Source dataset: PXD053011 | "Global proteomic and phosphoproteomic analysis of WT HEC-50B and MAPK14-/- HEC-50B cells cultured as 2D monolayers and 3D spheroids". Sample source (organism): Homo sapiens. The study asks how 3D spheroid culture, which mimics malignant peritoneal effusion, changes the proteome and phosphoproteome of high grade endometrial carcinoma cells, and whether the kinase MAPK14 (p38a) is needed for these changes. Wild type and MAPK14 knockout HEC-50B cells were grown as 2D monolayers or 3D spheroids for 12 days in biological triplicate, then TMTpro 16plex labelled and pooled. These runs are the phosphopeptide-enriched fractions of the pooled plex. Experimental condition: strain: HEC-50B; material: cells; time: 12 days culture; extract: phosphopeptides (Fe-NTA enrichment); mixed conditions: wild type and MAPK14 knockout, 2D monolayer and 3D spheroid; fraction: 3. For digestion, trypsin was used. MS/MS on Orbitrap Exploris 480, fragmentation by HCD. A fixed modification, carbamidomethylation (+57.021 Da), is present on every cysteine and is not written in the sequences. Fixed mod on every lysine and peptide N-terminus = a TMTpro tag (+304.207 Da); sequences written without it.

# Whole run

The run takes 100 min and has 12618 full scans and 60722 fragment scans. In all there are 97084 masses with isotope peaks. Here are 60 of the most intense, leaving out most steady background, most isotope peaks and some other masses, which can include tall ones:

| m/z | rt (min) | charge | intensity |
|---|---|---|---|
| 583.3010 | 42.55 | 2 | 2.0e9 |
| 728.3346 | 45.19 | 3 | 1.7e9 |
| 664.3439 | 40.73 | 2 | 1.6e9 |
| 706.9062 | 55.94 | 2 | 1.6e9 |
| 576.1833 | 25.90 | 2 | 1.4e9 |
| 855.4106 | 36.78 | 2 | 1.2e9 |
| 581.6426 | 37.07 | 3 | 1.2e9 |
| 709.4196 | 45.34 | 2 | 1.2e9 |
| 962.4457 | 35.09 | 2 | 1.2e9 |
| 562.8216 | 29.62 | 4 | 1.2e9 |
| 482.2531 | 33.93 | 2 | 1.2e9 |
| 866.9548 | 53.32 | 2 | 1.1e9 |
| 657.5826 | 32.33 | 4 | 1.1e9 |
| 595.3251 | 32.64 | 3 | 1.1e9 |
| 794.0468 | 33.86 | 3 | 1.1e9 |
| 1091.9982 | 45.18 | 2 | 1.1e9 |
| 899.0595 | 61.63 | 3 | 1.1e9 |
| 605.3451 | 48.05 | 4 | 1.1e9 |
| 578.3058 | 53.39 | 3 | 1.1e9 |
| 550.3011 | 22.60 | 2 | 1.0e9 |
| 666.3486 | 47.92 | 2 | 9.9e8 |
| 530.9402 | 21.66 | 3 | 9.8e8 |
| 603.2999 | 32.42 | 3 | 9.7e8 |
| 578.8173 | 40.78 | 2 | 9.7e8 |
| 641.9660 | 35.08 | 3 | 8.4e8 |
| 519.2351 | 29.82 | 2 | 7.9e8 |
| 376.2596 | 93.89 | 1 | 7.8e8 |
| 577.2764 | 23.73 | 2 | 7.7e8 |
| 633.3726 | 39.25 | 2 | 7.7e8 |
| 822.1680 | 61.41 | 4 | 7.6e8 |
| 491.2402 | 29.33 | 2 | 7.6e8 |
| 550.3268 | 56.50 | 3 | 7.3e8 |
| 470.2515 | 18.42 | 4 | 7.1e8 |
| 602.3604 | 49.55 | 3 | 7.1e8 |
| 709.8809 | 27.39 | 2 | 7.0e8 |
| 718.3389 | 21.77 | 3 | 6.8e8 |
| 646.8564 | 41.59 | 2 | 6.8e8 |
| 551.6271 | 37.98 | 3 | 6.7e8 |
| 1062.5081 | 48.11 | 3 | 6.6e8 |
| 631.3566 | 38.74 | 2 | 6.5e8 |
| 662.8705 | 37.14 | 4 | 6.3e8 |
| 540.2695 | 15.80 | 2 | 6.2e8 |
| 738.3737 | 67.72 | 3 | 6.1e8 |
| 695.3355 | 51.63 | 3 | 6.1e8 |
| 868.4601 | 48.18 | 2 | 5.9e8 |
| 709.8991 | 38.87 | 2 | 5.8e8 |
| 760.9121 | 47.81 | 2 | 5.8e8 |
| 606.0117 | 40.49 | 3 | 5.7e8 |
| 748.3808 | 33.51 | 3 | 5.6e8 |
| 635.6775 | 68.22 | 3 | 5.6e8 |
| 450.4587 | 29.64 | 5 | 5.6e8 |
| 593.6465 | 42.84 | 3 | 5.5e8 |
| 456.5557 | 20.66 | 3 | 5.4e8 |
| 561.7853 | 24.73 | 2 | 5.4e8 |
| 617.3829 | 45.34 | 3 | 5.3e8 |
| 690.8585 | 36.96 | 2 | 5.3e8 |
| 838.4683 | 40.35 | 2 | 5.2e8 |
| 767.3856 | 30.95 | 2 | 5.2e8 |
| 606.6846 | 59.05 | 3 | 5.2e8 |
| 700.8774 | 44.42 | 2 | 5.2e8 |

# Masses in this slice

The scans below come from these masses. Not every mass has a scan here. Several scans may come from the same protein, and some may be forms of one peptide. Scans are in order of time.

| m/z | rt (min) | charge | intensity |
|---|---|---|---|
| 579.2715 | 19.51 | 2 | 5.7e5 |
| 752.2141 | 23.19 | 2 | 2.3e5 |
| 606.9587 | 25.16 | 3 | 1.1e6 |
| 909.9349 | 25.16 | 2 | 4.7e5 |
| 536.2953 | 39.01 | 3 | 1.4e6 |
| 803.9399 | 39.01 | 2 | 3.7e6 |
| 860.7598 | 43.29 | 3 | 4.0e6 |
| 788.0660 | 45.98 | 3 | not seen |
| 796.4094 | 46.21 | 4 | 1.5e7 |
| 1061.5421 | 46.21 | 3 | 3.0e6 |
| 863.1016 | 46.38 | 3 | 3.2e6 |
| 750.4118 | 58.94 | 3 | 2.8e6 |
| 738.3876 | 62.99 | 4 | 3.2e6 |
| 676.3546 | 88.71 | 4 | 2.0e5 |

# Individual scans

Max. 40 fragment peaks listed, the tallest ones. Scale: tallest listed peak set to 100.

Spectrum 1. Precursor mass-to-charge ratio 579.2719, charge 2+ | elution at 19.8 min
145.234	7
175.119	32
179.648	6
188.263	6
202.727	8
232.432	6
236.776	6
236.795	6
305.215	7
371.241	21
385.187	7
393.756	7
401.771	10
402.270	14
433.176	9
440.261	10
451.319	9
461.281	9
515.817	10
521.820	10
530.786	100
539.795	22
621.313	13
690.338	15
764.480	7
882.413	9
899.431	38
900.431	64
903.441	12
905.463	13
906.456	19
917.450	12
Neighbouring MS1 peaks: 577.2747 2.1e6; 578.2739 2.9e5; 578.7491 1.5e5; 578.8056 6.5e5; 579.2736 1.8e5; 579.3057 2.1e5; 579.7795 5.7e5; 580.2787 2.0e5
Likeliest peptide: unidentified

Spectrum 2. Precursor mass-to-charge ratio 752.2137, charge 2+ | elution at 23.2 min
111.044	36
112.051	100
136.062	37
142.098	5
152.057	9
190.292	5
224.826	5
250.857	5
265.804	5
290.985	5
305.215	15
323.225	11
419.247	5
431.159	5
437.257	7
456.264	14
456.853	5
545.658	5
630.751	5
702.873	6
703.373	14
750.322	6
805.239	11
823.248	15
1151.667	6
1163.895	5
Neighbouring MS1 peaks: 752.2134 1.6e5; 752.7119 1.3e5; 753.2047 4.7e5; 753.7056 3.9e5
Likeliest peptide: no confident match

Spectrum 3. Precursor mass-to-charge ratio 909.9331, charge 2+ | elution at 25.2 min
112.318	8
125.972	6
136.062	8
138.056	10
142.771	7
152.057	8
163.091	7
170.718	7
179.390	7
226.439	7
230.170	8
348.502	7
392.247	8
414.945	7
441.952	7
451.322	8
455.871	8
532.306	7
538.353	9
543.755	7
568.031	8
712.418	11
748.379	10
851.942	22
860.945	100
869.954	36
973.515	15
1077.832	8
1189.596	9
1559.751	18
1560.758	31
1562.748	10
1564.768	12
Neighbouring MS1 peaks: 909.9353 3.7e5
Likeliest peptide: SAS[+79.9663]SESSSSSSK [85%]
From: Transcription initiation factor IIE subunit beta (GTF2E2, P29084)
Peak annotations:
112.318	8	unknown
125.972	6	unknown
136.062	8	unknown
138.056	10	unknown
142.771	7	unknown
152.057	8	unknown
163.091	7	unknown
170.718	7	unknown
179.390	7	unknown
226.439	7	unknown
230.170	8	unknown
348.502	7	unknown
392.247	8	b(1)
414.945	7	unknown
441.952	7	unknown
451.322	8	y(1)
455.871	8	unknown
532.306	7	b(3)-H3PO4
538.353	9	y(2)
543.755	7	unknown
568.031	8	unknown
712.418	11	y(4)
748.379	10	b(5)-H3PO4
851.942	22	unknown
860.945	100	p-H3PO4++
869.954	36	unknown
973.515	15	y(7)
1077.832	8	unknown
1189.596	9	y(9)
1559.751	18	unknown
1560.758	31	unknown
1562.748	10	unknown
1564.768	12	unknown

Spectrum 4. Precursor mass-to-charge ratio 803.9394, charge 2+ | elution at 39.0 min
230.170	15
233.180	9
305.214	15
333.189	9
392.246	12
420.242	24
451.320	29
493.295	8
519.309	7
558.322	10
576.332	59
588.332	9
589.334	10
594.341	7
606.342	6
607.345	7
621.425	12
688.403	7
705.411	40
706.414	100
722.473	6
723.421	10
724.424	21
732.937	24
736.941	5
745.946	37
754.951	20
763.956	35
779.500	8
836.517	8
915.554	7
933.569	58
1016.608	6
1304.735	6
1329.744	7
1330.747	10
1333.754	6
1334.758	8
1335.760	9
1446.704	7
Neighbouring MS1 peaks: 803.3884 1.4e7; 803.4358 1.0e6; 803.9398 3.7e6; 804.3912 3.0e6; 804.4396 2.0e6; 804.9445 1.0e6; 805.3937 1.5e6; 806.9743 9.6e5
Likeliest peptide: STT[+79.9663]PGGTGIK [99%]
From: Anillin (ANLN, Q9NQW6)
Peak annotations:
230.170	15	unknown
233.180	9	unknown
305.214	15	cleaved tag
333.189	9	unknown
392.246	12	b(1)
420.242	24	unknown
451.320	29	y(1)
493.295	8	b(2)
519.309	7	unknown
558.322	10	unknown
576.332	59	b(3)-H3PO4
588.332	9	unknown
589.334	10	unknown
594.341	7	unknown
606.342	6	unknown
607.345	7	unknown
621.425	12	y(3)
688.403	7	unknown
705.411	40	unknown
706.414	100	unknown
722.473	6	y(4)
723.421	10	unknown
724.424	21	unknown
732.937	24	unknown
736.941	5	unknown
745.946	37	unknown
754.951	20	p-H3PO4++
763.956	35	unknown
779.500	8	y(5)
836.517	8	y(6)
915.554	7	y(7)-H2O
933.569	58	y(7)
1016.608	6	y(8)-H3PO4
1304.735	6	unknown
1329.744	7	unknown
1330.747	10	unknown
1333.754	6	unknown
1334.758	8	unknown
1335.760	9	unknown
1446.704	7	unknown

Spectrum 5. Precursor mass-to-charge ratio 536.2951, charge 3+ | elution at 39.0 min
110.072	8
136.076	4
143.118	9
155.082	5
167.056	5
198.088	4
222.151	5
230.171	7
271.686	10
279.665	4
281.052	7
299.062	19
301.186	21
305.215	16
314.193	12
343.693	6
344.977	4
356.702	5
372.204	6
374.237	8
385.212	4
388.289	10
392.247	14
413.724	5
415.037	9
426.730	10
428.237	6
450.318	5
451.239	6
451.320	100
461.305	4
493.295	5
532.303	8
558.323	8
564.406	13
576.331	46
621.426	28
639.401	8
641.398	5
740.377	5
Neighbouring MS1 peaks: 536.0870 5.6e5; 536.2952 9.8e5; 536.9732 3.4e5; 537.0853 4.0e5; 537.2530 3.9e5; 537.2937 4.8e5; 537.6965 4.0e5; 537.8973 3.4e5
The same neutral mass as scan 4, at another charge and at about the same time. Recurring here: scan 4's b(1), b(2), y(1) and y(3).
Likeliest peptide: STT[+79.9663]PGGTGIK [95%]
From: Anillin (ANLN, Q9NQW6)
Peak annotations:
110.072	8	unknown
136.076	4	unknown
143.118	9	unknown
155.082	5	int. PG
167.056	5	unknown
198.088	4	unknown
222.151	5	unknown
230.171	7	unknown
271.686	10	unknown
279.665	4	unknown
281.052	7	unknown
299.062	19	unknown
301.186	21	unknown
305.215	16	cleaved tag
314.193	12	unknown
343.693	6	unknown
344.977	4	unknown
356.702	5	unknown
372.204	6	unknown
374.237	8	unknown
385.212	4	unknown
388.289	10	unknown
392.247	14	b(1)
413.724	5	unknown
415.037	9	unknown
426.730	10	unknown
428.237	6	unknown
450.318	5	unknown
451.239	6	unknown
451.320	100	y(1)
461.305	4	unknown
493.295	5	b(2)
532.303	8	unknown
558.323	8	unknown
564.406	13	y(2)
576.331	46	b(3)-H3PO4
621.426	28	y(3)
639.401	8	unknown
641.398	5	unknown
740.377	5	unknown

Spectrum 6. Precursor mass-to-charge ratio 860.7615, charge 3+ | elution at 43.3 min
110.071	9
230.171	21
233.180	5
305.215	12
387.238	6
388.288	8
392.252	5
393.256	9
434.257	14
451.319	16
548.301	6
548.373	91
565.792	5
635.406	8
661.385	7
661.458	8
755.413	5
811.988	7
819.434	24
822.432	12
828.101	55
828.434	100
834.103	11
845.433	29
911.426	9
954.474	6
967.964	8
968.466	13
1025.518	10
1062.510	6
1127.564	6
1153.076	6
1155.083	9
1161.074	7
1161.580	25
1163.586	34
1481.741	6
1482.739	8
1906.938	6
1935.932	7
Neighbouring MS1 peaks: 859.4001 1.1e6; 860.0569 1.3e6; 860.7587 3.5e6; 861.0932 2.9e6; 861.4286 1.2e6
Likeliest peptide: ENLS[+79.9663]DERASGQSCTLPK [98%]
From: Regulator of nonsense transcripts 3B (UPF3B, Q9BZI7)
Peak annotations:
110.071	9	unknown
230.171	21	unknown
233.180	5	unknown
305.215	12	cleaved tag
387.238	6	unknown
388.288	8	unknown
392.252	5	unknown
393.256	9	unknown
434.257	14	b(1)
451.319	16	y(1)
548.301	6	b(2)
548.373	91	y(2)
565.792	5	b(7)-H3PO4++
635.406	8	unknown
661.385	7	b(3)
661.458	8	y(3)
755.413	5	unknown
811.988	7	unknown
819.434	24	y(12)++
822.432	12	unknown
828.101	55	p-H3PO4+++
828.434	100	p-H3PO4+++ iso1
834.103	11	unknown
845.433	29	b(5)-H3PO4
911.426	9	b(14)-H3PO4++
954.474	6	unknown
967.964	8	b(15)-H3PO4++
968.466	13	b(15)-H3PO4++ iso1
1025.518	10	unknown
1062.510	6	unknown
1127.564	6	unknown
1153.076	6	unknown
1155.083	9	unknown
1161.074	7	unknown
1161.580	25	unknown
1163.586	34	unknown
1481.741	6	unknown
1482.739	8	unknown
1906.938	6	unknown
1935.932	7	unknown

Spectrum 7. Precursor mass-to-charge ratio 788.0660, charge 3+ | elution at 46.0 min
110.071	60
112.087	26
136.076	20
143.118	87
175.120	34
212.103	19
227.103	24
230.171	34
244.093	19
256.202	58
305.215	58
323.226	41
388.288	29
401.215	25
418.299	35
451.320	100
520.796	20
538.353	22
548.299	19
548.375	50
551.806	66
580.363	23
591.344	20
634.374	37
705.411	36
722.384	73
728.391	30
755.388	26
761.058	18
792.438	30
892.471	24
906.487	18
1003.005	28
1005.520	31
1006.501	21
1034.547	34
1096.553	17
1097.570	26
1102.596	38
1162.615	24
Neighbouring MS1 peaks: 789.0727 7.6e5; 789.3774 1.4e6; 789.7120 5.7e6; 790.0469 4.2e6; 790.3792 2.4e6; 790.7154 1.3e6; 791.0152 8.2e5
Likeliest peptide: LSEASNQQPLS[+79.9663]GGEEK [99%]
From: Anillin (ANLN, Q9NQW6)
Peak annotations:
110.071	60	unknown
112.087	26	unknown
136.076	20	unknown
143.118	87	unknown
175.120	34	unknown
212.103	19	unknown
227.103	24	unknown
230.171	34	unknown
244.093	19	int. GGE
256.202	58	unknown
305.215	58	cleaved tag
323.226	41	unknown
388.288	29	unknown
401.215	25	unknown
418.299	35	b(1)
451.320	100	y(1)
520.796	20	unknown
538.353	22	unknown
548.299	19	unknown
548.375	50	unknown
551.806	66	y(8)-H3PO4++
580.363	23	y(2)
591.344	20	unknown
634.374	37	b(3)
705.411	36	b(4)
722.384	73	unknown
728.391	30	unknown
755.388	26	unknown
761.058	18	unknown
792.438	30	b(5)
892.471	24	y(6)-H3PO4
906.487	18	b(6)
1003.005	28	unknown
1005.520	31	unknown
1006.501	21	unknown
1034.547	34	b(7)
1096.553	17	unknown
1097.570	26	unknown
1102.596	38	unknown
1162.615	24	unknown

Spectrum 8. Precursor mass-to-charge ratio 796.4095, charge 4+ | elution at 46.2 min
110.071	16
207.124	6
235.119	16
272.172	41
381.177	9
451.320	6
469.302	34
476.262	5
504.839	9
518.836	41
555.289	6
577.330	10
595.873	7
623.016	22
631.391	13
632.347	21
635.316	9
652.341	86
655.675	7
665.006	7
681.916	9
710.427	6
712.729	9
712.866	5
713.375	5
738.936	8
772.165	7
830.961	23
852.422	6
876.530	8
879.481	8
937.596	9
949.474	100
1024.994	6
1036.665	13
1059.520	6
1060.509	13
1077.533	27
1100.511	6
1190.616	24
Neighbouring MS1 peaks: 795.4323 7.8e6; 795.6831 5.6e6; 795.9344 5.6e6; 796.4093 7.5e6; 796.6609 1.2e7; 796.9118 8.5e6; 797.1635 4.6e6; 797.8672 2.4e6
Likeliest peptide: KAEVPGATGGDS[+79.9663]PHLQPAEPPGEPR [99%]
From: Myelin expression factor 2 (MYEF2, Q9P2K5)
Peak annotations:
110.071	16	Imm-H
207.124	6	int. PH-CO
235.119	16	int. PH
272.172	41	y(2)
381.177	9	int. EPPG
451.320	6	unknown
469.302	34	b(3)++
476.262	5	int. PHLQ
504.839	9	unknown
518.836	41	b(4)++
555.289	6	y(5)
577.330	10	unknown
595.873	7	b(6)++
623.016	22	unknown
631.391	13	b(7)++
632.347	21	unknown
635.316	9	y(6)-NH3
652.341	86	y(6)
655.675	7	unknown
665.006	7	b(14)+++
681.916	9	b(8)++
710.427	6	b(9)++
712.729	9	unknown
712.866	5	y(13)++
713.375	5	unknown
738.936	8	b(10)++
772.165	7	unknown
830.961	23	b(12)-H3PO4++
852.422	6	y(8)
876.530	8	unknown
879.481	8	b(13)-H3PO4++
937.596	9	b(3)
949.474	100	y(9)
1024.994	6	y(21)-H3PO4++
1036.665	13	b(4)
1059.520	6	y(10)-H2O
1060.509	13	y(10)-NH3
1077.533	27	y(10)
1100.511	6	unknown
1190.616	24	y(11)

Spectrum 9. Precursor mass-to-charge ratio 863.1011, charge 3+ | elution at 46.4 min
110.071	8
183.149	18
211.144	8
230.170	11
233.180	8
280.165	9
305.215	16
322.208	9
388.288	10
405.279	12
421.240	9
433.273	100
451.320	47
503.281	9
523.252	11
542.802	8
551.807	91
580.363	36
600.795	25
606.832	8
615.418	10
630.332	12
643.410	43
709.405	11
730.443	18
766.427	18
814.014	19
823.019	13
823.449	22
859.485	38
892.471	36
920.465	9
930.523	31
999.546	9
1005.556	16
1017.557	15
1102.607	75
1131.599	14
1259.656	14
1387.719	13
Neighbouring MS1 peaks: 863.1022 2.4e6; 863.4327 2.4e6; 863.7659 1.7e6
Compared with scan 7, the neutral mass is about 225.11 Da heavier. Recurring here: scan 7's y(1) and y(2). Shifted by that mass: that scan's b(1) to 643.410 (b(3) here), b(3) to 859.485 (b(5) here), b(4) to 930.523 (b(6) here), b(5) to 1017.557 (b(7) here), b(6) to 1131.599 (b(8) here).
Likeliest peptide: QPLSEASNQQPLS[+79.9663]GGEEK [99%]
From: Anillin (ANLN, Q9NQW6)
Peak annotations:
110.071	8	unknown
183.149	18	int. PL-CO
211.144	8	int. PL
230.170	11	unknown
233.180	8	unknown
280.165	9	unknown
305.215	16	cleaved tag
322.208	9	unknown
388.288	10	unknown
405.279	12	a(1)
421.240	9	unknown
433.273	100	b(1)
451.320	47	y(1)
503.281	9	y(7)-H3PO4++
523.252	11	unknown
542.802	8	unknown
551.807	91	y(8)-H3PO4++
580.363	36	y(2)
600.795	25	y(8)++
606.832	8	unknown
615.418	10	a(3)
630.332	12	unknown
643.410	43	b(3)
709.405	11	y(3)
730.443	18	b(4)
766.427	18	y(4)
814.014	19	unknown
823.019	13	unknown
823.449	22	y(5)
859.485	38	b(5)
892.471	36	y(6)-H3PO4
920.465	9	unknown
930.523	31	b(6)
999.546	9	b(7)-H2O
1005.556	16	y(7)-H3PO4
1017.557	15	b(7)
1102.607	75	y(8)-H3PO4
1131.599	14	b(8)
1259.656	14	b(9)
1387.719	13	b(10)

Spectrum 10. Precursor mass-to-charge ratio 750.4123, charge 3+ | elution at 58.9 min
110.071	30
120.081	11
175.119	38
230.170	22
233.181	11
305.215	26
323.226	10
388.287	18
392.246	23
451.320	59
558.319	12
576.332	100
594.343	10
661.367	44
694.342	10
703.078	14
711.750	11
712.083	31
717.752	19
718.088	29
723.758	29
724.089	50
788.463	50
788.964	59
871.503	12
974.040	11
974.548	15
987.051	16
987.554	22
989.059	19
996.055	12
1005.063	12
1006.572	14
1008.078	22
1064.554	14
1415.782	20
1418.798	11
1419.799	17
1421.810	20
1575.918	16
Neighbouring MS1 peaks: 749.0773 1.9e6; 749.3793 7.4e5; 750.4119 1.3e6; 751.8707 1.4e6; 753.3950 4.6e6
Likeliest peptide: STT[+79.9663]PGGTGIKPFLER [80%]; ST[+79.9663]TPGGTGIKPFLER [10%]
From: Anillin (ANLN, Q9NQW6)
Peak annotations for the leading candidate:
110.071	30	unknown
120.081	11	Imm-F
175.119	38	y(1)
230.170	22	unknown
233.181	11	unknown
305.215	26	cleaved tag
323.226	10	unknown
388.287	18	unknown
392.246	23	b(1)
451.320	59	unknown
558.319	12	unknown
576.332	100	b(3)-H3PO4
594.343	10	unknown
661.367	44	y(5)
694.342	10	unknown
703.078	14	unknown
711.750	11	unknown
712.083	31	unknown
717.752	19	p-H3PO4+++
718.088	29	p-H3PO4+++ iso1
723.758	29	unknown
724.089	50	unknown
788.463	50	y(12)++
788.964	59	y(12)++ iso1
871.503	12	unknown
974.040	11	unknown
974.548	15	unknown
987.051	16	unknown
987.554	22	unknown
989.059	19	unknown
996.055	12	unknown
1005.063	12	unknown
1006.572	14	unknown
1008.078	22	unknown
1064.554	14	unknown
1415.782	20	unknown
1418.798	11	unknown
1419.799	17	unknown
1421.810	20	unknown
1575.918	16	y(12)

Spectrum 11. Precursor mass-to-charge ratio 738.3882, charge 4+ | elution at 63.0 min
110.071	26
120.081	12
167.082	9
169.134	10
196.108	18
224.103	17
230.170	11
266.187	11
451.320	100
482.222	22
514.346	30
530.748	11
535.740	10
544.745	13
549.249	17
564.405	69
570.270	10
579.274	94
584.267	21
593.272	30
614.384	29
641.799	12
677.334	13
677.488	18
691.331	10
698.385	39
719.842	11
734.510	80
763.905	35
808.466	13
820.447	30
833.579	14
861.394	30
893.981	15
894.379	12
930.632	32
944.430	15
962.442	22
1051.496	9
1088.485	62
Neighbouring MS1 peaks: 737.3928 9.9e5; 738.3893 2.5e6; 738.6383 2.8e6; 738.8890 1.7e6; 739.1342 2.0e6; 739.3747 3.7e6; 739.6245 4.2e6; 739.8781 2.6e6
Likeliest peptide: TKPSDEEMLFIY[+79.9663]GHYK [99%]
From: Acyl-CoA-binding protein (DBI, P07108)
Peak annotations:
110.071	26	Imm-H
120.081	12	Imm-F
167.082	9	unknown
169.134	10	unknown
196.108	18	unknown
224.103	17	unknown
230.170	11	unknown
266.187	11	unknown
451.320	100	y(1)
482.222	22	unknown
514.346	30	unknown
530.748	11	unknown
535.740	10	unknown
544.745	13	unknown
549.249	17	unknown
564.405	69	unknown
570.270	10	unknown
579.274	94	unknown
584.267	21	unknown
593.272	30	unknown
614.384	29	y(2)
641.799	12	unknown
677.334	13	unknown
677.488	18	unknown
691.331	10	unknown
698.385	39	b(7)++
719.842	11	unknown
734.510	80	unknown
763.905	35	b(8)++
808.466	13	y(4)
820.447	30	b(9)++
833.579	14	unknown
861.394	30	unknown
893.981	15	b(10)++
894.379	12	unknown
930.632	32	unknown
944.430	15	unknown
962.442	22	unknown
1051.496	9	y(5)
1088.485	62	unknown

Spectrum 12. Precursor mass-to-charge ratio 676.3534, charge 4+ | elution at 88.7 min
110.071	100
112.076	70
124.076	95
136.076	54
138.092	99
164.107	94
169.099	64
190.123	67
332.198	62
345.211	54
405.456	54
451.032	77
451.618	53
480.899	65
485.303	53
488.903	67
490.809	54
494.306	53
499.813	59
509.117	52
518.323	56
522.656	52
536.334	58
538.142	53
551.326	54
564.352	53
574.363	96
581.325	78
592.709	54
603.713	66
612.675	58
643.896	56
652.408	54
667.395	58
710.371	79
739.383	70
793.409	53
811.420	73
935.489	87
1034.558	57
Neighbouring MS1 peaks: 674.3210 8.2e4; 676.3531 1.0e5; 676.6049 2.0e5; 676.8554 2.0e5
Likeliest peptide: EFETAETLLNSEVHMLLEHR [90%]
From: DNA-directed RNA polymerase II subunit RPB4 (POLR2D, O15514)
Peak annotations:
110.071	100	Imm-H
112.076	70	unknown
124.076	95	unknown
136.076	54	unknown
138.092	99	unknown
164.107	94	unknown
169.099	64	unknown
190.123	67	unknown
332.198	62	unknown
345.211	54	unknown
405.456	54	unknown
451.032	77	unknown
451.618	53	unknown
480.899	65	unknown
485.303	53	unknown
488.903	67	unknown
490.809	54	unknown
494.306	53	unknown
499.813	59	unknown
509.117	52	unknown
518.323	56	unknown
522.656	52	unknown
536.334	58	unknown
538.142	53	unknown
551.326	54	unknown
564.352	53	unknown
574.363	96	unknown
581.325	78	b(2)
592.709	54	unknown
603.713	66	unknown
612.675	58	unknown
643.896	56	unknown
652.408	54	unknown
667.395	58	y(5)
710.371	79	b(3)
739.383	70	y(12)++
793.409	53	b(4)-H2O
811.420	73	b(4)
935.489	87	y(7)
1034.558	57	y(8)

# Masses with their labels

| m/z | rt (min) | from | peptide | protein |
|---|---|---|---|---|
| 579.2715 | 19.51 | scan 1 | not assigned | - |
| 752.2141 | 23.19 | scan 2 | not assigned | - |
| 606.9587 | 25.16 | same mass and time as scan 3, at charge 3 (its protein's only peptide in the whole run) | SAS[+79.9663]SESSSSSSK | GTF2E2 (rests on one peptide) |
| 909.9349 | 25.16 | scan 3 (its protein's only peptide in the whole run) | SAS[+79.9663]SESSSSSSK | GTF2E2 (rests on one peptide) |
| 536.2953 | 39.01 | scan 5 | STT[+79.9663]PGGTGIK | ANLN |
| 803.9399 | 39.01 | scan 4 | STT[+79.9663]PGGTGIK | ANLN |
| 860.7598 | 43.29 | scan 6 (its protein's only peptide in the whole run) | ENLS[+79.9663]DERASGQSCTLPK | UPF3B (rests on one peptide) |
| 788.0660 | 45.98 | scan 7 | LSEASNQQPLS[+79.9663]GGEEK | ANLN |
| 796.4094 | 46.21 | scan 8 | KAEVPGATGGDS[+79.9663]PHLQPAEPPGEPR | MYEF2 |
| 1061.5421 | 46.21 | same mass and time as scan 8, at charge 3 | KAEVPGATGGDS[+79.9663]PHLQPAEPPGEPR | MYEF2 |
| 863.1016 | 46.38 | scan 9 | QPLSEASNQQPLS[+79.9663]GGEEK | ANLN |
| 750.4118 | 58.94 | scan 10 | STT[+79.9663]PGGTGIKPFLER (site uncertain) | ANLN |
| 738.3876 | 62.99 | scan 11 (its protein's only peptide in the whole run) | TKPSDEEMLFIY[+79.9663]GHYK | DBI (rests on one peptide) |
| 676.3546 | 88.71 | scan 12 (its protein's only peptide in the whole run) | EFETAETLLNSEVHMLLEHR | POLR2D (rests on one peptide) |

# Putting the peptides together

- Scans 4, 5, 7, 9 and 10: 4 peptides of Anillin (ANLN, Q9NQW6). These scans cover residues 42-59 and 362-376 of its 1124 residues.